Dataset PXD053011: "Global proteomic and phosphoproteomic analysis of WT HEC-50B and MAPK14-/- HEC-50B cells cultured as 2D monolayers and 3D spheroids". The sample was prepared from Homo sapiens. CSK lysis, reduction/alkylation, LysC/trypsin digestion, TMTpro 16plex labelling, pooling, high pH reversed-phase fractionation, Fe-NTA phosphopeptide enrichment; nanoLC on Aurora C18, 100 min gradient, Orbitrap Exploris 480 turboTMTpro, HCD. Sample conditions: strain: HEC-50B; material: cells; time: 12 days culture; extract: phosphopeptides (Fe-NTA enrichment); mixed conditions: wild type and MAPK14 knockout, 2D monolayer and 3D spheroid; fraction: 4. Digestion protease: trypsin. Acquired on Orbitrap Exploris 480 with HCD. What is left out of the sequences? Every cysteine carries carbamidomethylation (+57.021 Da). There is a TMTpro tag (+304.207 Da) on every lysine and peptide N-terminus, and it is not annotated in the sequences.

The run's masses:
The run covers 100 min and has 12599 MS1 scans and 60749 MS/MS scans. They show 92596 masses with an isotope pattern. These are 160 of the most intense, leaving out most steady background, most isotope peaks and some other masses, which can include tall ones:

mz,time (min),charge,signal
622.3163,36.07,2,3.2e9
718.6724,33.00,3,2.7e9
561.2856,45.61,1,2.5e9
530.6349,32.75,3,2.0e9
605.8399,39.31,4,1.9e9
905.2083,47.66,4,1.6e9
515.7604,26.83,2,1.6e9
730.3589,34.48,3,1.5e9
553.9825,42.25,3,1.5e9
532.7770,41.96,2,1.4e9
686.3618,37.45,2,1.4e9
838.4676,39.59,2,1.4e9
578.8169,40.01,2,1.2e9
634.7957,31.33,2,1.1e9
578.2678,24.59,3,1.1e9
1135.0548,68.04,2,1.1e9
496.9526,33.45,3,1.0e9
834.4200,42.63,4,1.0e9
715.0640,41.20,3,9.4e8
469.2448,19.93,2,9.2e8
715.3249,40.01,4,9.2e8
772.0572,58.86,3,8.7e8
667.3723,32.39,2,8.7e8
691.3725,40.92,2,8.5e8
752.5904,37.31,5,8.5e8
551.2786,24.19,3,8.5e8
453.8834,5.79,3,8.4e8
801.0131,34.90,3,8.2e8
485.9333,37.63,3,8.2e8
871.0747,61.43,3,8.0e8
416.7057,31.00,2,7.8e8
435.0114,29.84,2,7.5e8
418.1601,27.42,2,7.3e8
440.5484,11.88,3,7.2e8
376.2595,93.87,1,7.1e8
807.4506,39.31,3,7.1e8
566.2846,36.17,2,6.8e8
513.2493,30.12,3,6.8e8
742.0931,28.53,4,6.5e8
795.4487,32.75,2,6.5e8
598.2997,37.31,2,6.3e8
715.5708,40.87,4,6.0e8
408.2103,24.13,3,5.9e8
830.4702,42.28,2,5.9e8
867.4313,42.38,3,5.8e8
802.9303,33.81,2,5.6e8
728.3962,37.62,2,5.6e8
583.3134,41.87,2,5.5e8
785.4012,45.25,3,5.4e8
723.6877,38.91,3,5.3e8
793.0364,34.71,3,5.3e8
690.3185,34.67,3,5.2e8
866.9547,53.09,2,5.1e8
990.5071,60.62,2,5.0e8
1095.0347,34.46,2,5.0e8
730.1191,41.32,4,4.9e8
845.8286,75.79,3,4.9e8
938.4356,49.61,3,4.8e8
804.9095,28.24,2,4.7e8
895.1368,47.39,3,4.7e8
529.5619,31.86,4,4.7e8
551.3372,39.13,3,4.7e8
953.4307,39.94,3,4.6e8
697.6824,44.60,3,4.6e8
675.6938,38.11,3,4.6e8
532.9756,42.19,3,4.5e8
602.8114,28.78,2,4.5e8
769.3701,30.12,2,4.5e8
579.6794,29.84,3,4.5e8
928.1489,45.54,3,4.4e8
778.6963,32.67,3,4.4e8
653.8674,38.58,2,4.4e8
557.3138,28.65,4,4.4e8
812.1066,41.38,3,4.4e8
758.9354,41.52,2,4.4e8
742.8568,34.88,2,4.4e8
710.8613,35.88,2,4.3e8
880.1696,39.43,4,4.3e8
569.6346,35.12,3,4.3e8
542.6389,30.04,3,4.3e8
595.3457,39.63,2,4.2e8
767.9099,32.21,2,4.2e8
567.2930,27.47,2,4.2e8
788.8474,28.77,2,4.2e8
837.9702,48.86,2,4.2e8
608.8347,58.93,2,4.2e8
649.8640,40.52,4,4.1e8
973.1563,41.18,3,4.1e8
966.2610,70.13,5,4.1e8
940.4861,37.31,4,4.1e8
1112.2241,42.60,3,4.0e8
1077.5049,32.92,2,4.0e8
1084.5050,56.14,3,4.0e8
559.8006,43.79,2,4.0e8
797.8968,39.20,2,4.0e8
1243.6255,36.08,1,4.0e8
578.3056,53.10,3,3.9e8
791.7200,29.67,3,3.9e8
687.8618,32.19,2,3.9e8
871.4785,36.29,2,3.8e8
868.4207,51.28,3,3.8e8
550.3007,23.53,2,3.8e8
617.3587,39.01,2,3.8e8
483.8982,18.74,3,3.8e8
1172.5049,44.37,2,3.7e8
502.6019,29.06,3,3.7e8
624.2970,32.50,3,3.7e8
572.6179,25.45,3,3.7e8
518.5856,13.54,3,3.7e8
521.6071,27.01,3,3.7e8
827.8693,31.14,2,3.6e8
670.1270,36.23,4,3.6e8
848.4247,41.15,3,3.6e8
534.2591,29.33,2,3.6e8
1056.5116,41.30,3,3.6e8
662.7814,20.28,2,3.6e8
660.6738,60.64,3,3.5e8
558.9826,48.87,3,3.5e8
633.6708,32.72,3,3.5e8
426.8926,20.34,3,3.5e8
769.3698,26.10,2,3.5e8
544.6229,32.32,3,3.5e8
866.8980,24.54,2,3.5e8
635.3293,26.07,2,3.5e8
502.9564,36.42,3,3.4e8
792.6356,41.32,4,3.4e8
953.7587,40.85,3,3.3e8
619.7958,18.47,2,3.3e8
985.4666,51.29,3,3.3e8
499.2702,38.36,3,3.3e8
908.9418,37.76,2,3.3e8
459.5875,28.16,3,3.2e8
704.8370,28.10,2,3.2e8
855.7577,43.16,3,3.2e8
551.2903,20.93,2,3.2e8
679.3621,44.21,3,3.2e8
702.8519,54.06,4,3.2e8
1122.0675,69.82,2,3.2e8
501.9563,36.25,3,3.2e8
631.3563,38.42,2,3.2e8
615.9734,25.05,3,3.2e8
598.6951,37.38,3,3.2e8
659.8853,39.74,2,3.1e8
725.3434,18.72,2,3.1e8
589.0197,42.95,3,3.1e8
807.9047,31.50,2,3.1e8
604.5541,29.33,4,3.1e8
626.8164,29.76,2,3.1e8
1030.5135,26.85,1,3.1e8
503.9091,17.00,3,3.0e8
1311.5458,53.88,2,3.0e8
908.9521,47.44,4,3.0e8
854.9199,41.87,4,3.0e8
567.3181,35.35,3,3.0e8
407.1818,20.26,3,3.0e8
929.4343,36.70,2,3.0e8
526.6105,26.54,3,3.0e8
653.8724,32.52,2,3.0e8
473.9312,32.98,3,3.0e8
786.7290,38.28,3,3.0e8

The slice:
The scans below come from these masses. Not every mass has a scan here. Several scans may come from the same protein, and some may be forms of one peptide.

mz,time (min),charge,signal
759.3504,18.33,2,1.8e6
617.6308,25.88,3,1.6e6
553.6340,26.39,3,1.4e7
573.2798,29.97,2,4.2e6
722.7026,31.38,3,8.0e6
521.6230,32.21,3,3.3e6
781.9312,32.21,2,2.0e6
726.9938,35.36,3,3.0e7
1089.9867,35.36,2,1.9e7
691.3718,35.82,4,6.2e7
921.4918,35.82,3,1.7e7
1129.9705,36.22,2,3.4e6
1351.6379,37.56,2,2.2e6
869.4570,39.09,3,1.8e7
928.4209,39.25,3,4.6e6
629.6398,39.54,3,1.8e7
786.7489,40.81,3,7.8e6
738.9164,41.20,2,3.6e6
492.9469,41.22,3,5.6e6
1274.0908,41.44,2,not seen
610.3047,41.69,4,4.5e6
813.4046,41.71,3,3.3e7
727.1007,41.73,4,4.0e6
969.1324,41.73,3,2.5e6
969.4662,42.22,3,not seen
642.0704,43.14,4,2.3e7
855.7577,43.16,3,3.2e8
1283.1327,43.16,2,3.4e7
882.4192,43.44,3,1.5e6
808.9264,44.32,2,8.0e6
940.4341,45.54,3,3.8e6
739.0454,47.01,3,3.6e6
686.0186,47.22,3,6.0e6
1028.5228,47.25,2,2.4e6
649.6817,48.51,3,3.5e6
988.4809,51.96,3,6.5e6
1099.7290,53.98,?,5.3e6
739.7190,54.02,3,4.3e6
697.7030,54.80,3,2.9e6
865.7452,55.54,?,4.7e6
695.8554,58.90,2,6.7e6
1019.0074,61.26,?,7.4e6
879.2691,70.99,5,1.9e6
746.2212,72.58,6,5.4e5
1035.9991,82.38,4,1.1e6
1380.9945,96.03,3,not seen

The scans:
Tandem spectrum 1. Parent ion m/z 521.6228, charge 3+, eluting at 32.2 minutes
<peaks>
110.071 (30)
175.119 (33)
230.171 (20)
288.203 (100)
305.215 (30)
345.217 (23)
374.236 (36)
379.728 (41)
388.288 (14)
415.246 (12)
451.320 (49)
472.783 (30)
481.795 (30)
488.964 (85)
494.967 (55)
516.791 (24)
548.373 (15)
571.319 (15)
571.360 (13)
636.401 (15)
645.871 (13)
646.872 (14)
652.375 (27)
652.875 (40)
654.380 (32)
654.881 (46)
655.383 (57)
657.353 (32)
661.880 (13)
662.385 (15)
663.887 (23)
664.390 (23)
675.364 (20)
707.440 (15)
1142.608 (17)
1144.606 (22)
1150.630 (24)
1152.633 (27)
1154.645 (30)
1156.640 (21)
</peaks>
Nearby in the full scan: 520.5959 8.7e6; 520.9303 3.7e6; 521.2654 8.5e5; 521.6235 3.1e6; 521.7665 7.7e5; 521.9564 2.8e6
Best hit: IRDS[+79.9663]AGQK (near certain)
Fragment annotation: 305.215 tag ion | 345.217 b3++ | 379.728 b4-H3PO4++ | 415.246 b5-H3PO4++ | 451.320 y1 | 488.964 precursor-H3PO4+++ | 636.401 y3 | 707.440 y4

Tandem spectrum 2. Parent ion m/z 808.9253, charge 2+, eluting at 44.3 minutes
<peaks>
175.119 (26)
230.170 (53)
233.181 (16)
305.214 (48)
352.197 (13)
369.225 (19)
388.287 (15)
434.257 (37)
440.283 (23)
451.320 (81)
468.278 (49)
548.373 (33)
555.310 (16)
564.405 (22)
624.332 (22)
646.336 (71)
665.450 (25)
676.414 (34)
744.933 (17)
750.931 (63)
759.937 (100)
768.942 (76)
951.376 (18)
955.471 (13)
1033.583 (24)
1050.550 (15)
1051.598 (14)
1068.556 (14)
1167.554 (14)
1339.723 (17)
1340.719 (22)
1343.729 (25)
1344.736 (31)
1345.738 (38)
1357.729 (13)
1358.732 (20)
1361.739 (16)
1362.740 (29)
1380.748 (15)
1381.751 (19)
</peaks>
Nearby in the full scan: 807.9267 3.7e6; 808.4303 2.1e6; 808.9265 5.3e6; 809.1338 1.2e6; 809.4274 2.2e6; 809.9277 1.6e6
Best hit: YSS[+79.9663]TETLK (likely); or YSST[+79.9663]ETLK (long shot)
These differ only in where the modification sits.
Fragment annotation, assuming the first: 305.214 tag ion | 440.283 a1 | 451.320 y1 | 468.278 b1 | 555.310 b2 | 564.405 y2 | 624.332 b3-H3PO4 | 665.450 y3 | 759.937 precursor-H3PO4++ | 955.471 b6-H3PO4 | 1051.598 y7-H3PO4 | 1068.556 b7-H3PO4

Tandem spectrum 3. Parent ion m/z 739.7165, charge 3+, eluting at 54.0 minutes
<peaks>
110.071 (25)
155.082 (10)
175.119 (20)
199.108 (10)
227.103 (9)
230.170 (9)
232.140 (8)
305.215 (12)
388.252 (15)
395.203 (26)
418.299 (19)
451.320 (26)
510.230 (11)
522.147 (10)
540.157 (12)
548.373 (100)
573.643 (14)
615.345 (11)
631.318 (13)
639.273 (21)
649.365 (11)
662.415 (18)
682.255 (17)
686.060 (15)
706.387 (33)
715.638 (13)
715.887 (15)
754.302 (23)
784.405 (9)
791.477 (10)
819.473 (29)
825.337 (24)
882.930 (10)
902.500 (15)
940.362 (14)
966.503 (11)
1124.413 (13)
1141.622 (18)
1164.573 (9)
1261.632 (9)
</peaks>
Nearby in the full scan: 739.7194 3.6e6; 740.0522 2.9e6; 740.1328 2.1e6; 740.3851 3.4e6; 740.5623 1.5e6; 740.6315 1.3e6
Best hit: LCAGIM[+15.9949]ITAS[+79.9663]HNPK (likely); or LCAGIM[+15.9949]IT[+79.9663]ASHNPK (long shot)
These differ only in where the modification sits.
Fragment annotation, assuming the first: 110.071 immonium H | 305.215 tag ion | 418.299 b1 | 451.320 y1 | 548.373 y2 | 649.365 b3 | 662.415 y3 | 706.387 b4 | 791.477 a5 | 819.473 b5 | 966.503 b6

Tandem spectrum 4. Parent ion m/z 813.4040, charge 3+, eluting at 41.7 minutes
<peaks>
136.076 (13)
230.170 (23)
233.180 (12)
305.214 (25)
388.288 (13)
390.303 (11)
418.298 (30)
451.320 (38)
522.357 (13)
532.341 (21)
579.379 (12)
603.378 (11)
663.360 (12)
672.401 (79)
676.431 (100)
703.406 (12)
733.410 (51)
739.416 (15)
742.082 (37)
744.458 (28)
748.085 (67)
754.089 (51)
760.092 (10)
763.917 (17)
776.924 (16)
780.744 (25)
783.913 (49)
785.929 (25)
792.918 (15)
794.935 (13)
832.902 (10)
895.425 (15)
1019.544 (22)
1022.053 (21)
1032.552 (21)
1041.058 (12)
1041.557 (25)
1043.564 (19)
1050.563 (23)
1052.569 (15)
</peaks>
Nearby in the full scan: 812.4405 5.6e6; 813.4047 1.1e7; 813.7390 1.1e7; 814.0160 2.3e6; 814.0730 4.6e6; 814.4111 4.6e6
Best hit: LNAS[+79.9663]PAAREEATS[+79.9663]PGAK (very likely); or LNAS[+79.9663]PAAREEAT[+79.9663]SPGAK (long shot)
These differ only in where the modification sits.
Fragment annotation, assuming the first: 305.214 tag ion | 390.303 a1 | 418.298 b1 | 451.320 y1 | 522.357 y2 | 532.341 b2 | 579.379 y3 | 603.378 b3 | 663.360 b10-H3PO4++ | 672.401 b4-H3PO4 | 676.431 y4 | 780.744 precursor-H3PO4+++ | 785.929 y13-H3PO4++ | 832.902 b13-H3PO4++

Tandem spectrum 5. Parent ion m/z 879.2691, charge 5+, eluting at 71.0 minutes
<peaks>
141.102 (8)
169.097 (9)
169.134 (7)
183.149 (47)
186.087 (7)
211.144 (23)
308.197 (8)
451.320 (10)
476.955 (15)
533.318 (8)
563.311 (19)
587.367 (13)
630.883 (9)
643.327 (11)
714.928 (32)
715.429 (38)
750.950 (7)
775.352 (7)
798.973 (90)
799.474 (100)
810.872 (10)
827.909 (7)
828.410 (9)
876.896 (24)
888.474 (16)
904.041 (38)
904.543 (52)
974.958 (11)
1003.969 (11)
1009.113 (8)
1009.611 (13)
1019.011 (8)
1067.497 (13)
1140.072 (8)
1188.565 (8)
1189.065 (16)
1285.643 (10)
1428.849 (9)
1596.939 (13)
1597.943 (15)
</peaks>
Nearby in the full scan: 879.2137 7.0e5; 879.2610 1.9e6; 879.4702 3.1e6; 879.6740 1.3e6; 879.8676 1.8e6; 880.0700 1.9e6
Best hit: GSNPLDGRDS[+79.9663]PSAGGPVGQLEPIPIPAPASPGTRPTLK (very likely)
Fragment annotation: 141.102 internal PA-CO | 169.097 internal PA | 183.149 internal PL-CO | 186.087 internal GQ | 211.144 internal PL | 308.197 internal PIP | 451.320 y1 | 476.955 y11+++ | 563.311 b3 | 587.367 y8++ | 630.883 y9++ | 714.928 y11++ | 715.429 y11++ isotope | 775.352 b12-H2O++ | 798.973 y13++ | 799.474 y13++ isotope | 810.872 b13-H2O++ | 827.909 b15-H3PO4++ | 828.410 b15-H3PO4++ isotope | 876.896 b15++ | 888.474 b6 | 904.041 y15++ | 904.543 y15++ isotope | 974.958 b17++ | 1009.113 y17++ | 1009.611 y17++ isotope | 1067.497 b19++ | 1188.565 b21++ | 1189.065 b21++ isotope | 1285.643 b10-H3PO4 | 1428.849 y11 | 1596.939 y13 | 1597.943 y13 isotope

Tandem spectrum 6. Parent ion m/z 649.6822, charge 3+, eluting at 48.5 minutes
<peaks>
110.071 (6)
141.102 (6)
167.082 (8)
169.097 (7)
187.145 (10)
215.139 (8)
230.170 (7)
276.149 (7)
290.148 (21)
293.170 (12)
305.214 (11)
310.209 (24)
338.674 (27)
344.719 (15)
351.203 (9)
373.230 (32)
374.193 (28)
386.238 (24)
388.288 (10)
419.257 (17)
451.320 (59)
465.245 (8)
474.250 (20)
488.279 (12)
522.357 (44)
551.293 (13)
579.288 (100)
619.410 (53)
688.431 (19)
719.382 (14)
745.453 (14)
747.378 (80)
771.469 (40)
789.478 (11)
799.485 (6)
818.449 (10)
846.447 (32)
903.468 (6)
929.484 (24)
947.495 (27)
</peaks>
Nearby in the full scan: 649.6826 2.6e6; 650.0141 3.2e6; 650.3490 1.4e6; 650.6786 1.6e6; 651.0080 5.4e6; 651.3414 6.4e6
Best hit: NCPAVTLTS[+79.9663]PAK (near certain)
Fragment annotation: 141.102 internal PA-CO | 169.097 internal PA | 187.145 internal TL-CO | 215.139 internal TL | 305.214 tag ion | 310.209 y3++ | 344.719 y4-H3PO4++ | 419.257 b1 | 451.320 y1 | 522.357 y2 | 551.293 y7++ | 579.288 b2 | 619.410 y3 | 688.431 y4-H3PO4 | 719.382 a4 | 747.378 b4 | 789.478 y5-H3PO4 | 818.449 a5 | 846.447 b5 | 929.484 b6-H2O | 947.495 b6

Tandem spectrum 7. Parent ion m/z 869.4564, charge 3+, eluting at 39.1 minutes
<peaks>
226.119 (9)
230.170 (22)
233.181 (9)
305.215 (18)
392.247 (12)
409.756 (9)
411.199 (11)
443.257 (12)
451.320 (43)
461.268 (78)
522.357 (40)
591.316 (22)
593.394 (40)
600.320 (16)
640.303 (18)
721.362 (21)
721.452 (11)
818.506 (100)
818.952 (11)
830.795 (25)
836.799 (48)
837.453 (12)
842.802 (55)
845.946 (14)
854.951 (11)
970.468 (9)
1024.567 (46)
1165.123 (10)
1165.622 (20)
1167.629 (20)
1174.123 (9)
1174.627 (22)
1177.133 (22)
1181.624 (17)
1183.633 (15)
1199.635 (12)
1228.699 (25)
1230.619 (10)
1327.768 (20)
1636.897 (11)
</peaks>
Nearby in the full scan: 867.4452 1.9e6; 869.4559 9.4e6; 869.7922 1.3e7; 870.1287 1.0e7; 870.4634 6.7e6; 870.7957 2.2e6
Best hit: SS[+79.9663]PSARPPDVPGQQPQAAK (near certain)
Fragment annotation: 226.119 internal QP | 305.215 tag ion | 392.247 b1 | 409.756 y5++ | 411.199 internal PGQQ | 451.320 y1 | 461.268 b2-H3PO4 | 522.357 y2 | 591.316 b9-H3PO4++ | 593.394 y3 | 640.303 b9++ | 721.452 y4 | 818.506 y5 | 818.952 y13++ | 836.799 precursor-H3PO4+++ | 845.946 b14-H3PO4++ | 970.468 b6 | 1024.567 y17++ | 1181.624 b9-H3PO4 | 1228.699 y9 | 1327.768 y10 | 1636.897 y13

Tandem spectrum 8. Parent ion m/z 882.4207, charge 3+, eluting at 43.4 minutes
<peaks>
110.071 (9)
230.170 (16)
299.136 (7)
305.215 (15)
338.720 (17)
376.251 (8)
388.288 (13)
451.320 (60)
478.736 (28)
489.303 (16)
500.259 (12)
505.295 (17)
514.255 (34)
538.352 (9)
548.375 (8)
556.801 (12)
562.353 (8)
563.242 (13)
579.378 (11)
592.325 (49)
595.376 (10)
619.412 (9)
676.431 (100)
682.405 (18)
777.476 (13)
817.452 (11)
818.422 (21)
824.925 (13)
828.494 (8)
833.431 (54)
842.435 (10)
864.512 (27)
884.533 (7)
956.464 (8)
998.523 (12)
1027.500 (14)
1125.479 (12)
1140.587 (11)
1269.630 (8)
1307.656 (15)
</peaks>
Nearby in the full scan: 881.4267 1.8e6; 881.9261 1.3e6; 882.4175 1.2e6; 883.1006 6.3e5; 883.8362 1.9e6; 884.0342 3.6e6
Best hit: AESPES[+79.9663]S[+79.9663]AIESTQSTPQK (likely)
Fragment annotation: 305.215 tag ion | 338.720 y3++ | 376.251 b1 | 451.320 y1 | 505.295 b2 | 562.353 y2-NH3 | 579.378 y2 | 592.325 b3 | 676.431 y3 | 777.476 y4 | 818.422 b5 | 864.512 y5 | 1125.479 b8-H3PO4

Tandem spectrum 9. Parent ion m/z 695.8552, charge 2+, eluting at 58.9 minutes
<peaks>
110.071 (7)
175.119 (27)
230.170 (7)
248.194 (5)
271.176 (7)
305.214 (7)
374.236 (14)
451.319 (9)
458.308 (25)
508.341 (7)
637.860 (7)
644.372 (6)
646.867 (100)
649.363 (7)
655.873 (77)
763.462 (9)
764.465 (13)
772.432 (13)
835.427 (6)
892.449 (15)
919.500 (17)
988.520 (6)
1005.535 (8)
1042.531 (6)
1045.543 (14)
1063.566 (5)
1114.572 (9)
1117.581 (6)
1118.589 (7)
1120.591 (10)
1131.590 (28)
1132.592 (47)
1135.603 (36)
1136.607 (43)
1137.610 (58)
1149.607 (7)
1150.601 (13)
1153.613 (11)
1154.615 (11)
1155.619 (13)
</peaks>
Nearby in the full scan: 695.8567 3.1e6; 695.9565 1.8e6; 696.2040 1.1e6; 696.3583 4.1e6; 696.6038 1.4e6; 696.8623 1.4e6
Best hit: S[+79.9663]FGAGEGLLR (near certain)
Fragment annotation: 175.119 y1 | 271.176 y2-NH3 | 305.214 tag ion | 458.308 y4 | 644.372 y6 | 646.867 precursor-H3PO4++ | 649.363 b4-H3PO4 | 772.432 y8 | 835.427 b6-H3PO4 | 892.449 b7-H3PO4 | 919.500 y9 | 1005.535 b8-H3PO4

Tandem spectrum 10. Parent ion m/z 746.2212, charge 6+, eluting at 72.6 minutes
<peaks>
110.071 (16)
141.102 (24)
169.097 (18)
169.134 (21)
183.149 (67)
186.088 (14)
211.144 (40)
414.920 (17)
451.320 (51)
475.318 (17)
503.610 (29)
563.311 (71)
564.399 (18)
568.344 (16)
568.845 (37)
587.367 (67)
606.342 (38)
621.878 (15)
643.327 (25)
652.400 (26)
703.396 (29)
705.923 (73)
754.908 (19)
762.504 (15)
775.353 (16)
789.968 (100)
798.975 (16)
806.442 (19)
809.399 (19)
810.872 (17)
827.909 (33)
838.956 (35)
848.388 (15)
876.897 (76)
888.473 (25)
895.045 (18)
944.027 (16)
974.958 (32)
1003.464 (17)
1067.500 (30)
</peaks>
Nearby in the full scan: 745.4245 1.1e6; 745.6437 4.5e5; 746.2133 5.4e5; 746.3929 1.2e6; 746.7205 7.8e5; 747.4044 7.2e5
Compared with scan 5, the neutral mass is about 79.97 Da heavier. Shared peaks include scan 5's b3, b6, b15++, b17++, b19++, y1 and y8++. Shifted by that mass, divided by the ion's charge: scan 5's y11++ to 754.908, y11+++ to 503.610, y13++ to 838.956, y15++ to 944.027.
Best hit: GSNPLDGRDS[+79.9663]PSAGGPVGQLEPIPIPAPAS[+79.9663]PGTRPTLK (very likely)
Fragment annotation: 141.102 internal PA-CO | 169.097 internal PA | 183.149 internal PL-CO | 186.088 internal GQ | 211.144 internal PL | 451.320 y1 | 503.610 y11+++ | 563.311 b3 | 564.399 y2 | 587.367 y8++ | 621.878 y9-H3PO4++ | 705.923 y11-H3PO4++ | 754.908 y11++ | 762.504 y4 | 775.353 b12-H2O++ | 789.968 y13-H3PO4++ | 810.872 b13-H2O++ | 827.909 b15-H3PO4++ | 838.956 y13++ | 848.388 b14++ | 876.897 b15++ | 888.473 b6 | 944.027 y15++ | 974.958 b17++ | 1003.464 b18++ | 1067.500 b19++

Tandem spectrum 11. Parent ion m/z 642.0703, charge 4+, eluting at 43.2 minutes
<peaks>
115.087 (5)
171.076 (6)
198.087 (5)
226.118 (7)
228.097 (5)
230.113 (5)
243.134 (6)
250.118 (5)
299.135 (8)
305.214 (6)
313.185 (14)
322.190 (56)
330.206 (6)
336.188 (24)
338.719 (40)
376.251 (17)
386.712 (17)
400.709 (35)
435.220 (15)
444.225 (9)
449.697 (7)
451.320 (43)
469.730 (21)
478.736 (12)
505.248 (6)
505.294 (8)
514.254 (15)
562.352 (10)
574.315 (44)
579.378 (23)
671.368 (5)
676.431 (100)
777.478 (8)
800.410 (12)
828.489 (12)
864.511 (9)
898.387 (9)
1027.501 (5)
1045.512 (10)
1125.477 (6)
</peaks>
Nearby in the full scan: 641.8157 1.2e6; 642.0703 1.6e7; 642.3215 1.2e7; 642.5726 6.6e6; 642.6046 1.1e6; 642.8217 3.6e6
Best hit: AES[+79.9663]PESSAIESTQSTPQK (near certain)
Fragment annotation: 226.118 internal PQ | 230.113 internal TQ | 243.134 internal IE | 305.214 tag ion | 330.206 y3-NH3++ | 338.719 y3++ | 376.251 b1 | 451.320 y1 | 505.294 b2 | 562.352 y2-NH3 | 574.315 b3-H3PO4 | 579.378 y2 | 671.368 b4-H3PO4 | 676.431 y3 | 777.478 y4 | 800.410 b5-H3PO4 | 864.511 y5 | 898.387 b5 | 1045.512 b8-H3PO4 | 1125.477 b8-H2O

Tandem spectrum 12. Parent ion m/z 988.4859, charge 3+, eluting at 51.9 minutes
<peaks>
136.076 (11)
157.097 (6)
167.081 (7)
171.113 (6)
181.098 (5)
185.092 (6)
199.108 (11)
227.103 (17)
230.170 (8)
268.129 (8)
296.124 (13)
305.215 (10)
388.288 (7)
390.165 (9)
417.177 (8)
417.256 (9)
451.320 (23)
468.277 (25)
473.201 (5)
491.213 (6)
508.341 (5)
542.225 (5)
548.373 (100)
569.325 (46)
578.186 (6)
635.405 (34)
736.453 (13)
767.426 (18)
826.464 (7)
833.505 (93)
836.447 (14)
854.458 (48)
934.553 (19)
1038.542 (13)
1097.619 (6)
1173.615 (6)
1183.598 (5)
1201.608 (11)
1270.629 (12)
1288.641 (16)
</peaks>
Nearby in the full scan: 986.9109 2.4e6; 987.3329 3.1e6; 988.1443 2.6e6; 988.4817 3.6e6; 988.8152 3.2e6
Best hit: YTPTSPSYSPSS[+79.9663]PEYTPTSPK via the M+1 peak (likely); or YTPTSPSYSPS[+79.9663]SPEYTPTSPK via the M+1 peak (long shot)
These differ only in where the modification sits.
Fragment annotation, assuming the first: 136.076 immonium Y | 157.097 internal SP-CO | 167.081 internal SP-H2O | 171.113 internal TP-CO | 181.098 internal TP-H2O | 185.092 internal SP | 199.108 internal TP | 227.103 internal PE | 305.215 tag ion | 390.165 internal PEY | 417.256 y5++ | 451.320 y1 | 468.277 b1 | 491.213 internal PEYT | 548.373 y2 | 569.325 b2 | 578.186 internal PSS[+79.9663]PE | 635.405 y3 | 736.453 y4 | 767.426 b4 | 826.464 a5 | 833.505 y5 | 836.447 b5-H2O | 854.458 b5 | 934.553 y6 | 1038.542 b7 | 1097.619 y7 | 1173.615 a8 | 1183.598 b8-H2O | 1201.608 b8 | 1270.629 b9-H2O | 1288.641 b9

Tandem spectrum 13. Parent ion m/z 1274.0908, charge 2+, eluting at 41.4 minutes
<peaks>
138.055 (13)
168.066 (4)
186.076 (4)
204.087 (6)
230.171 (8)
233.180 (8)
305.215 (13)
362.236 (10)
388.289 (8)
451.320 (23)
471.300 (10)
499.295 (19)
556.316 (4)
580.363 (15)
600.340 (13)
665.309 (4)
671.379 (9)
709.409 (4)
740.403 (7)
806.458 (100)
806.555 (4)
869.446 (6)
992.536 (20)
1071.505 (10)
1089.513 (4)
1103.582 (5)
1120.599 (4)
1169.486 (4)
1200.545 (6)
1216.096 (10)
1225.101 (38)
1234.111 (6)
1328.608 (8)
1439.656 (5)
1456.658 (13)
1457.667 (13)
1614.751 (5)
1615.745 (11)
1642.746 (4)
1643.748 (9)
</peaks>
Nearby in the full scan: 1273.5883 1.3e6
Best hit: GHTAS[+79.9663]ESDEQQWPEEK via the M+1 peak (likely); or GHTASES[+79.9663]DEQQWPEEK via the M+1 peak (long shot)
These differ only in where the modification sits.
Fragment annotation, assuming the first: 305.215 tag ion | 362.236 b1 | 451.320 y1 | 471.300 a2 | 499.295 b2 | 580.363 y2 | 600.340 b3 | 671.379 b4 | 709.409 y3 | 740.403 b5-H3PO4 | 806.458 y4 | 869.446 b6-H3PO4 | 992.536 y5 | 1071.505 b8-H3PO4 | 1120.599 y6 | 1169.486 b8 | 1200.545 b9-H3PO4 | 1328.608 b10-H3PO4 | 1456.658 b11-H3PO4 | 1457.667 b11-H3PO4 isotope | 1642.746 b12-H3PO4 | 1643.748 b12-H3PO4 isotope

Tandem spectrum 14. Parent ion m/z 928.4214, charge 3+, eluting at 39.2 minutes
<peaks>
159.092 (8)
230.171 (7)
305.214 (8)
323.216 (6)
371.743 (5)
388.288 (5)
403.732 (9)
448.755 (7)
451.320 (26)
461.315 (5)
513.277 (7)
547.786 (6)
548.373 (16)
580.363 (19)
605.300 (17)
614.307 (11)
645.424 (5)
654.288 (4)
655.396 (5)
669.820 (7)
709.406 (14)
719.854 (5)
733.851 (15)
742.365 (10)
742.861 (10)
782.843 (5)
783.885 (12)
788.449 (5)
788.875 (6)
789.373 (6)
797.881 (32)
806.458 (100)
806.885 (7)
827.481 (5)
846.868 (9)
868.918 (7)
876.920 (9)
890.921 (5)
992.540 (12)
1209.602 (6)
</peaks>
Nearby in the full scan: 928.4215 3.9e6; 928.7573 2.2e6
Best hit: RGHTAS[+79.9663]ES[+79.9663]DEQQWPEEK via the M+1 peak (very likely)
Fragment annotation: 159.092 immonium W | 305.214 tag ion | 403.732 y4++ | 448.755 b6-H3PO4++ | 451.320 y1 | 461.315 b1 | 513.277 b7-H3PO4++ | 580.363 y2 | 654.288 b9-H3PO4++ | 655.396 b3 | 709.406 y3 | 782.843 b11-H3PO4++ | 788.449 y4-H2O | 806.458 y4 | 827.481 b5 | 846.868 b12-H3PO4++ | 992.540 y5

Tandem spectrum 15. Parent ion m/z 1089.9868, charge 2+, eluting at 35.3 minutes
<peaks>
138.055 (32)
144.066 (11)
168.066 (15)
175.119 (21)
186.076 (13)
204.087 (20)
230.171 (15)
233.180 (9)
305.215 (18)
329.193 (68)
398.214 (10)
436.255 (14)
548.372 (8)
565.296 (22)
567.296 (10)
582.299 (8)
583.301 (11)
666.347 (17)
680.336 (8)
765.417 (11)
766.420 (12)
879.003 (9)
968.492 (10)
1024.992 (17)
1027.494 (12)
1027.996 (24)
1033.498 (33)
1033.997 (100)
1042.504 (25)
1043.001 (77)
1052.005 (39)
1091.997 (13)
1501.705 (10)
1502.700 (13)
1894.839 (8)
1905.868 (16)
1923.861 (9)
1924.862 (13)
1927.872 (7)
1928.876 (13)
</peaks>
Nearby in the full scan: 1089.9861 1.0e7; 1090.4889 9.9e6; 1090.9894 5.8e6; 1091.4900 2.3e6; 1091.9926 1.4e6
Best hit: METVSNASSSSNPSS[+79.9663]PGR (very likely)
Fragment annotation: 175.119 y1 | 305.215 tag ion | 329.193 y3 | 398.214 y4-H3PO4 | 436.255 b1 | 565.296 b2 | 582.299 y6-H3PO4 | 666.347 b3 | 765.417 b4

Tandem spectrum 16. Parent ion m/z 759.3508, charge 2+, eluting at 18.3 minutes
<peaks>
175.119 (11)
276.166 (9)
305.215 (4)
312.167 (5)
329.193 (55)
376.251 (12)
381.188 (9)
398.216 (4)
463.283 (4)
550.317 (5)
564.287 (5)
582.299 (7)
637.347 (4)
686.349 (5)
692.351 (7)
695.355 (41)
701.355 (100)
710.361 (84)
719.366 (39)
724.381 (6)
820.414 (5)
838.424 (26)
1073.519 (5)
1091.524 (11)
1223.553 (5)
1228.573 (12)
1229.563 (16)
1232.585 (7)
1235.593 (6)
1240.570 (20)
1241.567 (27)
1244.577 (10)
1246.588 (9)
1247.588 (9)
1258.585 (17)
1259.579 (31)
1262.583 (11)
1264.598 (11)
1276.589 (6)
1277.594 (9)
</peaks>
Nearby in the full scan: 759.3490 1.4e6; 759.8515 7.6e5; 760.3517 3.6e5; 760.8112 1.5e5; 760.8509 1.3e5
Best hit: ASSSSNPSS[+79.9663]PGR (very likely)
Fragment annotation: 175.119 y1 | 305.215 tag ion | 312.167 y3-NH3 | 329.193 y3 | 376.251 b1 | 398.216 y4-H3PO4 | 463.283 b2 | 550.317 b3 | 582.299 y6-H3PO4 | 637.347 b4 | 710.361 precursor-H3PO4++ | 724.381 b5 | 820.414 b6-H2O | 838.424 b6 | 1091.524 b9-H3PO4

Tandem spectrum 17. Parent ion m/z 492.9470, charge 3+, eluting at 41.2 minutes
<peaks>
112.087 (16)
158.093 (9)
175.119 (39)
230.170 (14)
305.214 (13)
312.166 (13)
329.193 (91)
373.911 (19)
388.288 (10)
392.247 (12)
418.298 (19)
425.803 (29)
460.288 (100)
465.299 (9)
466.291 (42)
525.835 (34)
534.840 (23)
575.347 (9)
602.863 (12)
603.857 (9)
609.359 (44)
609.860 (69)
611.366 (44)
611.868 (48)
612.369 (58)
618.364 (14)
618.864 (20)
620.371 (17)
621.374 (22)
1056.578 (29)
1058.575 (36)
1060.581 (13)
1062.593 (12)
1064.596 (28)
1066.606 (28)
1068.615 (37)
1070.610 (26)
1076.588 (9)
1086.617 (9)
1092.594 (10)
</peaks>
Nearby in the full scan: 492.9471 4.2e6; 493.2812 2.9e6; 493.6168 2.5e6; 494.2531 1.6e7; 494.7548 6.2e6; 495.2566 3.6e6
Best hit: LKMS[+79.9663]PGR (very likely)
Fragment annotation: 112.087 immonium R-NH3 | 158.093 y1-NH3 | 175.119 y1 | 305.214 tag ion | 312.166 y3-NH3 | 329.193 y3 | 418.298 b1 | 425.803 b2++ | 460.288 precursor-H3PO4+++ | 525.835 b4-H3PO4++ | 602.863 b6-H3PO4++

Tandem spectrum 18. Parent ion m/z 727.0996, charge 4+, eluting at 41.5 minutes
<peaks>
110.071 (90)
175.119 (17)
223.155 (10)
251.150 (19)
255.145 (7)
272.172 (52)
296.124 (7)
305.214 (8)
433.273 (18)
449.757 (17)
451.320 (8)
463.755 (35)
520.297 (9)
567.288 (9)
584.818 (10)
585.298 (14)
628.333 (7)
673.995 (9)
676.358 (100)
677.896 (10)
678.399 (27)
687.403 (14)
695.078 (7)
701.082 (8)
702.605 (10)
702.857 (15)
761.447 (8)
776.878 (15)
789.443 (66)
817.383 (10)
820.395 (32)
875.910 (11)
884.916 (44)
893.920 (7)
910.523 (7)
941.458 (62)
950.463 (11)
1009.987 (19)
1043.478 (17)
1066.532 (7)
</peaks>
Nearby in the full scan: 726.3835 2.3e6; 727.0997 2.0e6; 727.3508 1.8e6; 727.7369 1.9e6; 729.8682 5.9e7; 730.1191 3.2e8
Best hit: QQDLHLESPQRQPEYS[+79.9663]PESPR (very likely); or QQDLHLESPQRQPEYSPES[+79.9663]PR (long shot)
These differ only in where the modification sits.
Fragment annotation, assuming the first: 110.071 immonium H | 175.119 y1 | 223.155 internal LH-CO | 251.150 internal LH | 255.145 y2-NH3 | 272.172 y2 | 305.214 tag ion | 433.273 b1 | 463.755 b5++ | 520.297 b6++ | 567.288 y5-H2O | 584.818 b7++ | 585.298 y5 | 628.333 b8++ | 676.358 b3 | 702.605 precursor-H3PO4++++ | 702.857 precursor-H3PO4++++ isotope | 761.447 a4 | 776.878 y13-H3PO4++ | 789.443 b4 | 817.383 y7-H3PO4 | 820.395 y14-H3PO4++ | 884.916 y15-H3PO4++ | 941.458 y16-H3PO4++ | 1009.987 y17-H3PO4++ | 1043.478 y9-H3PO4 | 1066.532 y18-H3PO4++

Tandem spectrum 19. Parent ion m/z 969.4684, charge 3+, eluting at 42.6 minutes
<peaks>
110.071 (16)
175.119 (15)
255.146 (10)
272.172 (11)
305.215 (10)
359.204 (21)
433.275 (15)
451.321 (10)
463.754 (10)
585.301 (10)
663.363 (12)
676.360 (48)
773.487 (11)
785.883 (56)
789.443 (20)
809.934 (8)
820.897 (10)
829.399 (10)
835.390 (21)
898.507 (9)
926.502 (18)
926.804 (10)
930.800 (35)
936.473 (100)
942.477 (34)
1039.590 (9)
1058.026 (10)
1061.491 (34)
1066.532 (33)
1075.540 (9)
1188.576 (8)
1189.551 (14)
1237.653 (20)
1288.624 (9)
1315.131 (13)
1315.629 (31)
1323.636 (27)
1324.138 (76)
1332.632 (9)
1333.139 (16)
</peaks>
Best hit: QQDLHLES[+79.9663]PQRQPEYSPESPR via the M+1 peak (near certain)
Fragment annotation: 110.071 immonium H | 175.119 y1 | 255.146 y2-NH3 | 272.172 y2 | 305.215 tag ion | 359.204 y3 | 433.275 b1 | 463.754 b5++ | 585.301 y5 | 676.360 b3 | 785.883 y13++ | 789.443 b4 | 809.934 b11-H3PO4++ | 835.390 y7 | 898.507 a5 | 926.502 b5 | 936.473 precursor-H3PO4+++ | 1039.590 b6 | 1061.491 y9 | 1066.532 y18-H3PO4++ | 1189.551 y10 | 1237.653 b8-H3PO4

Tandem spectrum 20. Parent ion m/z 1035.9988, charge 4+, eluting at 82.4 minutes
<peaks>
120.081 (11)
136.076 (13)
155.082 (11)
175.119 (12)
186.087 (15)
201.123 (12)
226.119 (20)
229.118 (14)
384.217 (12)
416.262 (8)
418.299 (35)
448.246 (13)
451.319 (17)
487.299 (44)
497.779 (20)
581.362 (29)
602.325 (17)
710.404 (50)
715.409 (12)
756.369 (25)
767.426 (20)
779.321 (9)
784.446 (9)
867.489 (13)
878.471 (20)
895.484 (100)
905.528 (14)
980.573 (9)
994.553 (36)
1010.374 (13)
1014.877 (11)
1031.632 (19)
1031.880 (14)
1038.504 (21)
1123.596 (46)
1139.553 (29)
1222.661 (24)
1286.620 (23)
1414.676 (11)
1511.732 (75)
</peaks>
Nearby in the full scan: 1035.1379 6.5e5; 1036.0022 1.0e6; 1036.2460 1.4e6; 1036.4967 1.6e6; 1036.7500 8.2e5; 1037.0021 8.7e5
Best hit: IYEGQVEVTGDEYNVESIDGQPGAFTCYLDAGLAR (near certain)
Fragment annotation: 120.081 immonium F | 136.076 immonium Y | 155.082 internal PG | 175.119 y1 | 186.087 internal GQ | 201.123 internal VT | 226.119 internal QP | 229.118 internal VE | 416.262 y4 | 418.299 b1 | 487.299 y5 | 581.362 b2 | 602.325 y6 | 710.404 b3 | 715.409 y7 | 756.369 y14++ | 767.426 b4 | 867.489 a5 | 878.471 y8 | 895.484 b5 | 994.553 b6 | 1038.504 y9 | 1123.596 b7 | 1139.553 y10 | 1222.661 b8 | 1286.620 y11 | 1414.676 y13 | 1511.732 y14

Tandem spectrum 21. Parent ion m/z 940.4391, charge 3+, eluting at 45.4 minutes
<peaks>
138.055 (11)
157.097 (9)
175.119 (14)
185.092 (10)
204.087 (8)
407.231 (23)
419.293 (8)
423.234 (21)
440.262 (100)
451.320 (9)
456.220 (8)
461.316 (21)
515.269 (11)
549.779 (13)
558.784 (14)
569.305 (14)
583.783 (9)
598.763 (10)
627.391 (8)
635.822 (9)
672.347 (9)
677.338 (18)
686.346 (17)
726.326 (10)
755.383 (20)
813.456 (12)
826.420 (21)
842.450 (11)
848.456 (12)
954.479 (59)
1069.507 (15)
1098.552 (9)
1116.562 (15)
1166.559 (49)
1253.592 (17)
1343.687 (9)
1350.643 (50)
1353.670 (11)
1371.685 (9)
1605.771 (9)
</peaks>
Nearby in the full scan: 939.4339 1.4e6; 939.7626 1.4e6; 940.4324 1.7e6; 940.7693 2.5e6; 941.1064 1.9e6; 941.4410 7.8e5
Best hit: RPS[+79.9663]ADSESPGTPSPDGAAWEPPAR (near certain)
Fragment annotation: 157.097 internal SP-CO | 175.119 y1 | 185.092 internal SP | 407.231 b5-H3PO4++ | 423.234 y4-NH3 | 440.262 y4 | 456.220 b5++ | 461.316 b1 | 515.269 b7-H3PO4++ | 558.784 b8-H3PO4++ | 569.305 y5 | 583.783 y11++ | 598.763 b8-H2O++ | 627.391 b3-H3PO4 | 635.822 b10-H3PO4++ | 686.346 b11-H3PO4++ | 726.326 b11-H2O++ | 755.383 y6 | 813.456 b5-H3PO4 | 826.420 y7 | 954.479 y9 | 1069.507 y10 | 1116.562 b8-H3PO4 | 1166.559 y11 | 1253.592 y12 | 1350.643 y13 | 1371.685 b11-H3PO4 | 1605.771 y16

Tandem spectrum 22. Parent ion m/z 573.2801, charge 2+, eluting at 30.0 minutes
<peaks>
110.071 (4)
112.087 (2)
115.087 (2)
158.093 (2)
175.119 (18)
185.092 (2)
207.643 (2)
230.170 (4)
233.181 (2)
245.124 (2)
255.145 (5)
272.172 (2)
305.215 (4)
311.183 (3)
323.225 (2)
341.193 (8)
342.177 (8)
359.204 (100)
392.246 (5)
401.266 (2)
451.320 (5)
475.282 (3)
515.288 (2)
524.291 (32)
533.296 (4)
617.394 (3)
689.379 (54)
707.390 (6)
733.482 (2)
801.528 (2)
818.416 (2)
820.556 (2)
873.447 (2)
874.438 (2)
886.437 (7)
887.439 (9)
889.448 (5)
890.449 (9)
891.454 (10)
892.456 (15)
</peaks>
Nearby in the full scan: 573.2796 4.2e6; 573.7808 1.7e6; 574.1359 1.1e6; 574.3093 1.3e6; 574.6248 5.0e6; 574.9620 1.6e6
Best hit: SLS[+79.9663]DPSR (likely)
Fragment annotation: 112.087 immonium R-NH3 | 158.093 y1-NH3 | 175.119 y1 | 185.092 internal PS | 245.124 y2-NH3 | 305.215 tag ion | 341.193 y3-H2O | 342.177 y3-NH3 | 359.204 y3 | 392.246 b1 | 524.291 precursor-H3PO4++ | 689.379 b4-H3PO4 | 873.447 b6-H3PO4

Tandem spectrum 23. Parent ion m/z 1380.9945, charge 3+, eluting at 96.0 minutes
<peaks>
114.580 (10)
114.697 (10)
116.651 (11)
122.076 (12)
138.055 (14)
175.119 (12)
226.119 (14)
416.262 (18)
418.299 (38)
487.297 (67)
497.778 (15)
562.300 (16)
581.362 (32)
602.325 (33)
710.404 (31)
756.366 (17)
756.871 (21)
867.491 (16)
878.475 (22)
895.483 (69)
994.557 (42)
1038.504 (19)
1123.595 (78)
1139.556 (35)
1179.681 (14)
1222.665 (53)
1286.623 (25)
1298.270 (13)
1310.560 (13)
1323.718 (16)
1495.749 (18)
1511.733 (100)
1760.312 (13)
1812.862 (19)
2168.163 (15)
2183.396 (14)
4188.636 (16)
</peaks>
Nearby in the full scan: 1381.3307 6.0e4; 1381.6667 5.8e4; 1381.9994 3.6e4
The same neutral mass as scan 20, at another charge, but 14 min later. Shared peaks include that scan's y5, y6, y8, y9, y10, y11, y14 and y14++.
Best hit: IYEGQVEVTGDEYNVESIDGQPGAFTCYLDAGLAR (near certain)
Fragment annotation: 175.119 y1 | 226.119 internal QP | 416.262 y4 | 418.299 b1 | 487.297 y5 | 581.362 b2 | 602.325 y6 | 710.404 b3 | 756.366 y14++ | 756.871 y14++ isotope | 867.491 a5 | 878.475 y8 | 895.483 b5 | 994.557 b6 | 1038.504 y9 | 1123.595 b7 | 1139.556 y10 | 1222.665 b8 | 1286.623 y11 | 1323.718 b9 | 1495.749 b11 | 1511.733 y14

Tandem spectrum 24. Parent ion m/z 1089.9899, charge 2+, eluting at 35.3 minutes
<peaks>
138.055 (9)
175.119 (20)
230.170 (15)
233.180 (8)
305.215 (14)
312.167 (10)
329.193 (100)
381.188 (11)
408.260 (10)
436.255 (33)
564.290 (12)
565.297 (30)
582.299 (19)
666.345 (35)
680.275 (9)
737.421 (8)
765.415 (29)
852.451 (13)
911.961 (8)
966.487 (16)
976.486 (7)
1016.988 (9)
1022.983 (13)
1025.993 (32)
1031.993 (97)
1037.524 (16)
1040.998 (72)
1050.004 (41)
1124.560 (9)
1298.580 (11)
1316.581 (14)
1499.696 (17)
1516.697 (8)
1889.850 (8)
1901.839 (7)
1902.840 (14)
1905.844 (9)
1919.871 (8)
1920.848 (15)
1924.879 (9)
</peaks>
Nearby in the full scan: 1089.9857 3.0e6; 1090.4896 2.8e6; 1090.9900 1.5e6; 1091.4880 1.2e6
The same precursor as scan 15 and at about the same time. Recurring here: scan 15's b1, b2, b3, b4, y1 and y3.
Best hit: METVSNASSSSNPSS[+79.9663]PGR (very likely); or METVSNASSSSNPS[+79.9663]SPGR (long shot)
These differ only in where the modification sits.
Fragment annotation, assuming the first: 175.119 y1 | 305.215 tag ion | 312.167 y3-NH3 | 329.193 y3 | 408.260 a1 | 436.255 b1 | 565.297 b2 | 582.299 y6-H3PO4 | 666.345 b3 | 680.275 y6 | 737.421 a4 | 765.415 b4 | 852.451 b5 | 966.487 b6 | 1037.524 b7 | 1040.998 precursor-H3PO4++ | 1124.560 b8 | 1316.581 y14-H3PO4 | 1499.696 b12 | 1516.697 y16-H3PO4

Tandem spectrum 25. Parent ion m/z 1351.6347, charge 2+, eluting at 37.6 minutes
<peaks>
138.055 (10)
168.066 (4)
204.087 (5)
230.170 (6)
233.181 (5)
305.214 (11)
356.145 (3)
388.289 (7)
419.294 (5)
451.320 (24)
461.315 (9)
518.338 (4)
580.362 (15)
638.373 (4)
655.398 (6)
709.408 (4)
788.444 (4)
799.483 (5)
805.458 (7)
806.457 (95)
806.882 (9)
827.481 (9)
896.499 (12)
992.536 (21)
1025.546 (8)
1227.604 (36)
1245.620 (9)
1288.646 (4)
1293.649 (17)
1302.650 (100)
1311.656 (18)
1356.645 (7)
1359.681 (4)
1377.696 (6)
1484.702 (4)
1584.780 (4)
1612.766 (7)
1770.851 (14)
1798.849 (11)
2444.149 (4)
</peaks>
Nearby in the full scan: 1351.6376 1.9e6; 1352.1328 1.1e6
Best hit: RGHTAS[+79.9663]ESDEQQWPEEK (likely); or RGHTASES[+79.9663]DEQQWPEEK (long shot)
These differ only in where the modification sits.
Fragment annotation, assuming the first: 305.214 tag ion | 356.145 internal PEE | 451.320 y1 | 461.315 b1 | 518.338 b2 | 580.362 y2 | 638.373 b3-NH3 | 655.398 b3 | 709.408 y3 | 788.444 y4-H2O | 799.483 a5 | 806.457 y4 | 806.882 b12-H3PO4++ | 827.481 b5 | 896.499 b6-H3PO4 | 992.536 y5 | 1025.546 b7-H3PO4 | 1227.604 b9-H3PO4 | 1302.650 precursor-H3PO4++ | 1356.645 b10-H3PO4 | 1359.681 y8-H2O | 1377.696 y8 | 1484.702 b11-H3PO4 | 1612.766 b12-H3PO4 | 1798.849 b13-H3PO4

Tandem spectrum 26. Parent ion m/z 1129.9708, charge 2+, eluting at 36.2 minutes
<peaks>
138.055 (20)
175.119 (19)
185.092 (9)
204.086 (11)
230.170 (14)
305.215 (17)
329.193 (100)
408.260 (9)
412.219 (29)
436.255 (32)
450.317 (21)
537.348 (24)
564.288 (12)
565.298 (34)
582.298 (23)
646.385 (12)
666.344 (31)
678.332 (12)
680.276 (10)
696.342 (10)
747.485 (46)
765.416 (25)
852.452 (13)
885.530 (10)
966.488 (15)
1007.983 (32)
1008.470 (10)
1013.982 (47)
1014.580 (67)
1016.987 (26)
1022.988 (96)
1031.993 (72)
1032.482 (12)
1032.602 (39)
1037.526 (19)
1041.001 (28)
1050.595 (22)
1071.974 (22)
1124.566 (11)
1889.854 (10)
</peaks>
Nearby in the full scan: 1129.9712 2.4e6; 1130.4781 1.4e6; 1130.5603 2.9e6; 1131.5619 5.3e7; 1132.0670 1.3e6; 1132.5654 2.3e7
Best hit: METVSNASSSS[+79.9663]NPSS[+79.9663]PGR (long shot); or METVSNASS[+79.9663]SSNPSS[+79.9663]PGR (long shot); or METVSNASSS[+79.9663]SNPSS[+79.9663]PGR (long shot)
These differ only in where the modification sits.
Fragment annotation, assuming the first: 175.119 y1 | 305.215 tag ion | 329.193 y3 | 408.260 a1 | 436.255 b1 | 565.298 b2 | 582.298 y6-H3PO4 | 666.344 b3 | 680.276 y6 | 696.342 y7-H3PO4 | 765.416 b4 | 852.452 b5 | 966.488 b6 | 1037.526 b7 | 1124.566 b8

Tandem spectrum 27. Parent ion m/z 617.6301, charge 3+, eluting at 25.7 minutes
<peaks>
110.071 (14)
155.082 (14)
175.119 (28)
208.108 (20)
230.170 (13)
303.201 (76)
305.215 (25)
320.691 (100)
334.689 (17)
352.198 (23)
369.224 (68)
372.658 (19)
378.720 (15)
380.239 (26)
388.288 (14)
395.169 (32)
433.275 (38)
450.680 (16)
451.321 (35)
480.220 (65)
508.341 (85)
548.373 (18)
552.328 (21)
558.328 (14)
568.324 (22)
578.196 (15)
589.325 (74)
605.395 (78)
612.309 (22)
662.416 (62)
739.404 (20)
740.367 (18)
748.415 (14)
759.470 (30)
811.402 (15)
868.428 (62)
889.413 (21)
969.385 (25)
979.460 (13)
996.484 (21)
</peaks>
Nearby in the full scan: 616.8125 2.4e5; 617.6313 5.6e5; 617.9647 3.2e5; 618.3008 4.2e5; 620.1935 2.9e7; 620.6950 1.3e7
Best hit: AGSS[+79.9663]PAQGAQNEPPR (very likely); or AGS[+79.9663]SPAQGAQNEPPR (long shot)
These differ only in where the modification sits.
Fragment annotation, assuming the first: 175.119 y1 | 305.215 tag ion | 352.198 y3-NH3 | 369.224 y3 | 433.275 b2 | 589.325 b4-H3PO4 | 612.309 y5 | 740.367 y6 | 811.402 y7 | 868.428 y8 | 979.460 y9-NH3 | 996.484 y9

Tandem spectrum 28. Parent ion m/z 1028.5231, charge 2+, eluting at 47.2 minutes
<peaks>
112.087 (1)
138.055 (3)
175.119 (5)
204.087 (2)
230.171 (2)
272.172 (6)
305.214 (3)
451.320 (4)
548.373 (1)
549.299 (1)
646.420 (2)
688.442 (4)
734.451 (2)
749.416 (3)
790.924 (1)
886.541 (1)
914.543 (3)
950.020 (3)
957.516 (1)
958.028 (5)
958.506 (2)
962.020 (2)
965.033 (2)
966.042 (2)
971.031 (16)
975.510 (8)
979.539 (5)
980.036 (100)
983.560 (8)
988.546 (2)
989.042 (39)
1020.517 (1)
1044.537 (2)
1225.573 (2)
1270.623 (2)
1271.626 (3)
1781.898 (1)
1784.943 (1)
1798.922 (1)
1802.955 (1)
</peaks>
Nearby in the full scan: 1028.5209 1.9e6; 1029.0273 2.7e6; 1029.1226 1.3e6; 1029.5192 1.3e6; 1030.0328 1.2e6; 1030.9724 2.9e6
Best hit: GGLRPES[+79.9663]PESLTSVSR (very likely)
Fragment annotation: 112.087 immonium R-NH3 | 175.119 y1 | 305.214 tag ion | 549.299 y5 | 688.442 b4 | 749.416 y7 | 886.541 a6 | 914.543 b6 | 975.510 y9 | 979.539 precursor-H3PO4++ | 983.560 b7-H3PO4 | 1044.537 y10-H3PO4 | 1270.623 y12-H3PO4

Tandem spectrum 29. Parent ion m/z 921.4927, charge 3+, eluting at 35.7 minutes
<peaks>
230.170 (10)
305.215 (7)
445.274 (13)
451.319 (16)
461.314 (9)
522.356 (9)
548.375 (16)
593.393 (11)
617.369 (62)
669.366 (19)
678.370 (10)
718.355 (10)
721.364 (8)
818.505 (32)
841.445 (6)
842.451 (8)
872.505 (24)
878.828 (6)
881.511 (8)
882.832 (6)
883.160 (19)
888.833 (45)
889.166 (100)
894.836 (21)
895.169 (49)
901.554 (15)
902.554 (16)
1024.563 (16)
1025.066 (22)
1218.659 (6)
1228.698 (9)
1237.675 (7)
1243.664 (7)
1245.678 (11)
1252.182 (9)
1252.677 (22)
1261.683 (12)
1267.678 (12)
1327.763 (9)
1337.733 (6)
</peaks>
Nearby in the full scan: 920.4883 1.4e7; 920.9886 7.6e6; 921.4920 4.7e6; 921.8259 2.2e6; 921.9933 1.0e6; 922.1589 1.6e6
Compared with scan 7, this peptide measures about 156.11 Da heavier. Shared peaks include that scan's y1, y2, y3, y5, y9, y10 and y17++. Moved by the same mass, divided by the ion's charge: scan 7's b9++ to 718.355 (b10++ here).
Best hit: RSS[+79.9663]PSARPPDVPGQQPQAAK (very likely)
Fragment annotation: 305.215 tag ion | 451.319 y1 | 461.314 b1 | 522.356 y2 | 593.393 y3 | 617.369 b3-H3PO4 | 669.366 b10-H3PO4++ | 718.355 b10++ | 818.505 y5 | 888.833 precursor-H3PO4+++ | 889.166 precursor-H3PO4+++ isotope | 1024.563 y17++ | 1025.066 y17++ isotope | 1228.698 y9 | 1327.763 y10 | 1337.733 b10-H3PO4

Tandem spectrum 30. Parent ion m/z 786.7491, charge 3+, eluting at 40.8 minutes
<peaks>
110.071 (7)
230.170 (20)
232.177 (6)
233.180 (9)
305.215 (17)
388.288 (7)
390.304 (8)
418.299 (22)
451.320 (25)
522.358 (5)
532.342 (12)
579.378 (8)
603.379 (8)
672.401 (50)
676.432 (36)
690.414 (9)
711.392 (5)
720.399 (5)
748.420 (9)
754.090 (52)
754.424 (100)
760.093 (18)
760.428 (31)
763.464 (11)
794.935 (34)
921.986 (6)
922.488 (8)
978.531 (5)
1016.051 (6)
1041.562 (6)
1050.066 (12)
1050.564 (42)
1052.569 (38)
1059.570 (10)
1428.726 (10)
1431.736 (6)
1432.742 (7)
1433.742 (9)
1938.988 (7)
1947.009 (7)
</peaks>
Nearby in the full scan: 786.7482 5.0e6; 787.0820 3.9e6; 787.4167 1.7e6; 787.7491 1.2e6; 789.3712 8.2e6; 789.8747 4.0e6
Against scan 4, this peptide measures about 79.96 Da lighter. The peaks in common include scan 4's b1, b2, b3, y1, y2, y3 and y4.
Best hit: LNAS[+79.9663]PAAREEATSPGAK (near certain)
Fragment annotation: 305.215 tag ion | 390.304 a1 | 418.299 b1 | 451.320 y1 | 522.358 y2 | 532.342 b2 | 579.378 y3 | 603.379 b3 | 672.401 b4-H3PO4 | 676.432 y4 | 754.090 precursor-H3PO4+++ | 754.424 precursor-H3PO4+++ isotope | 763.464 y5 | 794.935 y13++ | 921.986 y16-H3PO4++ | 922.488 y16-H3PO4++ isotope

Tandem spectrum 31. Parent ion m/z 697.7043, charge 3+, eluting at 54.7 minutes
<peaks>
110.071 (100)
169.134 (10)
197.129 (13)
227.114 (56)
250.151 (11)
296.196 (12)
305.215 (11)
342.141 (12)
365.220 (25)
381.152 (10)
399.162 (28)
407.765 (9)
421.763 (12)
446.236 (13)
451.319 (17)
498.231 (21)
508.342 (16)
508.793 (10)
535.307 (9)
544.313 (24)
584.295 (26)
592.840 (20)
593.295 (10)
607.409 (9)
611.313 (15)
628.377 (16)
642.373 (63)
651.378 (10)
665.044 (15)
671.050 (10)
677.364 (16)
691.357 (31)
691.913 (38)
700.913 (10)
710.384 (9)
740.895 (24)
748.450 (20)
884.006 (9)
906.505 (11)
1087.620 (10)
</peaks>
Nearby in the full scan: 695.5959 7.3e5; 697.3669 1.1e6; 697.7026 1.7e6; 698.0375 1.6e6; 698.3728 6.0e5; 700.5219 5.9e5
Best hit: QRAS[+79.9663]LSSAPVVLVGDHA (near certain)
Fragment annotation: 110.071 immonium H | 169.134 internal PV-CO | 197.129 internal PV | 227.114 y2 | 296.196 internal PVV | 305.215 tag ion | 342.141 y3 | 365.220 b4-H3PO4++ | 381.152 y4-H2O | 399.162 y4 | 421.763 b5-H3PO4++ | 498.231 y5 | 508.793 b7-H3PO4++ | 544.313 b8-H3PO4++ | 584.295 b8-H2O++ | 592.840 b9-H3PO4++ | 593.295 b8++ | 611.313 y6 | 642.373 b10-H3PO4++ | 665.044 precursor-H3PO4+++ | 691.357 b10++ | 691.913 b11-H3PO4++ | 710.384 y7 | 740.895 b11++ | 748.450 b12-H3PO4++ | 884.006 b15-H3PO4++ | 906.505 y9 | 1087.620 b8-H3PO4

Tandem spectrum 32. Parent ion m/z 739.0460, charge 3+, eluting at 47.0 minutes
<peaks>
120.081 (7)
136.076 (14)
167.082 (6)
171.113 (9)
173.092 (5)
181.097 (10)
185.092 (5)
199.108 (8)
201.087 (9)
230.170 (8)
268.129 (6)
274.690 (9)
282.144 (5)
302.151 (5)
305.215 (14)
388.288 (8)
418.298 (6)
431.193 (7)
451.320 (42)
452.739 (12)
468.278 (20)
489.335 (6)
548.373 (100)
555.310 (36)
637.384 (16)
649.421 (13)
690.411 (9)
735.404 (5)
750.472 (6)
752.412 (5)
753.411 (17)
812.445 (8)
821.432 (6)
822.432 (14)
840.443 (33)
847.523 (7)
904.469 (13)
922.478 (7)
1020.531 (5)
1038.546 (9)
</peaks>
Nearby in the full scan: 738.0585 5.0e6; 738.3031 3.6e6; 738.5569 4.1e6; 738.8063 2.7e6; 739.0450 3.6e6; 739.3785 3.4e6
Best hit: YSPTSPTYS[+79.9663]PTTPK (very likely)
Fragment annotation: 136.076 immonium Y | 167.082 internal SP-H2O | 171.113 internal PT-CO | 181.097 internal PT-H2O | 185.092 internal SP | 199.108 internal PT | 274.690 y2++ | 305.215 tag ion | 451.320 y1 | 468.278 b1 | 548.373 y2 | 555.310 b2 | 649.421 y3 | 735.404 b4-H2O | 750.472 y4 | 753.411 b4 | 812.445 a5 | 822.432 b5-H2O | 840.443 b5 | 847.523 y5 | 1020.531 b7-H2O | 1038.546 b7

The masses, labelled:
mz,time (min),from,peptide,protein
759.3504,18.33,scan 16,ASSSSNPSS[+79.9663]PGR,PDS5B
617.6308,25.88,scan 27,AGSS[+79.9663]PAQGAQNEPPR (site uncertain),TCF20
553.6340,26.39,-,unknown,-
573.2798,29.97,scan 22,SLS[+79.9663]DPSR (uncertain),"ARHGEF17, if the peptide is right"
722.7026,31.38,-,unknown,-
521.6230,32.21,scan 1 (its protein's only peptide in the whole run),IRDS[+79.9663]AGQK,PGD (rests on one peptide)
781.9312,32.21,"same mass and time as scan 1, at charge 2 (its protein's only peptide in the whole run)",IRDS[+79.9663]AGQK,PGD (rests on one peptide)
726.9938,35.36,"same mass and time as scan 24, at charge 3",METVSNASSSSNPSS[+79.9663]PGR (site uncertain),PDS5B
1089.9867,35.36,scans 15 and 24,METVSNASSSSNPSS[+79.9663]PGR (site uncertain),PDS5B
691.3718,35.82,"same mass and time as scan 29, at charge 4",RSS[+79.9663]PSARPPDVPGQQPQAAK,ZFP91
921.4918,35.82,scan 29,RSS[+79.9663]PSARPPDVPGQQPQAAK,ZFP91
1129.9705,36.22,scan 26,METVSNASSSS[+79.9663]NPSS[+79.9663]PGR (site uncertain),PDS5B
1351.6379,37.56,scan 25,RGHTAS[+79.9663]ESDEQQWPEEK (site uncertain),PDS5B
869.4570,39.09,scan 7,SS[+79.9663]PSARPPDVPGQQPQAAK,ZFP91
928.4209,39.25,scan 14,RGHTAS[+79.9663]ES[+79.9663]DEQQWPEEK via the M+1 peak,PDS5B
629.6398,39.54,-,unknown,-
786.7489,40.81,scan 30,LNAS[+79.9663]PAAREEATSPGAK,TCF20
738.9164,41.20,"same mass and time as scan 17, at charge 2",LKMS[+79.9663]PGR,TCF20
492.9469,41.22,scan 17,LKMS[+79.9663]PGR,TCF20
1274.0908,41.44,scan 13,GHTAS[+79.9663]ESDEQQWPEEK via the M+1 peak (site uncertain),PDS5B
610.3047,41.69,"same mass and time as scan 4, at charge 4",LNAS[+79.9663]PAAREEATS[+79.9663]PGAK (site uncertain),TCF20
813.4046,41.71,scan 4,LNAS[+79.9663]PAAREEATS[+79.9663]PGAK (site uncertain),TCF20
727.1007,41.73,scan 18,QQDLHLESPQRQPEYS[+79.9663]PESPR (site uncertain),CCDC86
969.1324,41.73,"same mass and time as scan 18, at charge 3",QQDLHLESPQRQPEYS[+79.9663]PESPR (site uncertain),CCDC86
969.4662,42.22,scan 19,QQDLHLES[+79.9663]PQRQPEYSPESPR via the M+1 peak,CCDC86
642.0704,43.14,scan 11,AES[+79.9663]PESSAIESTQSTPQK,PDS5B
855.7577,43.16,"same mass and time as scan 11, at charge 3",AES[+79.9663]PESSAIESTQSTPQK,PDS5B
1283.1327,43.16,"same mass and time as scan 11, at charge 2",AES[+79.9663]PESSAIESTQSTPQK,PDS5B
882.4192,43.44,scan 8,AESPES[+79.9663]S[+79.9663]AIESTQSTPQK (uncertain),"PDS5B, if the peptide is right"
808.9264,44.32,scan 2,YSS[+79.9663]TETLK (site uncertain),ARHGEF17
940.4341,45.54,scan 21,RPS[+79.9663]ADSESPGTPSPDGAAWEPPAR,ARHGEF17
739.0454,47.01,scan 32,YSPTSPTYS[+79.9663]PTTPK,POLR2A
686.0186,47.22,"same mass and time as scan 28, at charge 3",GGLRPES[+79.9663]PESLTSVSR,CCDC86
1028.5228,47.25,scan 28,GGLRPES[+79.9663]PESLTSVSR,CCDC86
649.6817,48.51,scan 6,NCPAVTLTS[+79.9663]PAK,TCF20
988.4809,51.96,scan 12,YTPTSPSYSPSS[+79.9663]PEYTPTSPK via the M+1 peak (site uncertain),POLR2A
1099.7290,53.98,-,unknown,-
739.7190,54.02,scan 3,LCAGIM[+15.9949]ITAS[+79.9663]HNPK (site uncertain),PGM2
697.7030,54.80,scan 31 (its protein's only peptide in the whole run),QRAS[+79.9663]LSSAPVVLVGDHA,MKNK2 (rests on one peptide)
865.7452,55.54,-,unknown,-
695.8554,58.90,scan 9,S[+79.9663]FGAGEGLLR,ARHGEF17
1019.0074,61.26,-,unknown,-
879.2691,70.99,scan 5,GSNPLDGRDS[+79.9663]PSAGGPVGQLEPIPIPAPASPGTRPTLK,ARHGEF17
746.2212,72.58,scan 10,GSNPLDGRDS[+79.9663]PSAGGPVGQLEPIPIPAPAS[+79.9663]PGTRPTLK,ARHGEF17
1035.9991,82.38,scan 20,IYEGQVEVTGDEYNVESIDGQPGAFTCYLDAGLAR,RPL5
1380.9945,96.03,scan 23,IYEGQVEVTGDEYNVESIDGQPGAFTCYLDAGLAR,RPL5

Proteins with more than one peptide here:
- Scans 2, 5, 9, 10 and 21: 4 peptides of Rho guanine nucleotide exchange factor 17 (ARHGEF17, Q96PE2). These scans cover residues 140-163, 393-400, 420-429 and 498-535 of its 2063 residues. Scan 22 may belong here too.
- Scans 4, 6, 17, 27 and 30: 4 peptides of Transcription factor 20 (TCF20, Q9UGU0). These scans cover residues 556-587, 1016-1022 and 1327-1338 of its 1960 residues.
- Scans 7 and 29: 2 peptides of E3 ubiquitin-protein ligase ZFP91 (ZFP91, Q96JP5). These scans cover residues 81-100 of its 570 residues.
- Scans 11, 13, 14, 15, 16, 24, 25 and 26: 5 peptides of Sister chromatid cohesion protein PDS5 homolog B (PDS5B, Q9NTI5). These scans cover residues 1152-1169, 1252-1268 and 1356-1373 of its 1447 residues. Scan 8 may belong here too.
- Scans 12 and 32: 2 peptides of DNA-directed RNA polymerase II subunit RPB1 (POLR2A, P24928). These scans cover residues 1839-1859 and 1874-1887 of its 1970 residues.
- Scans 18, 19 and 28: 2 peptides of Coiled-coil domain-containing protein 86 (CCDC86, Q9H6F5). These scans cover residues 12-27 and 95-115 of its 360 residues.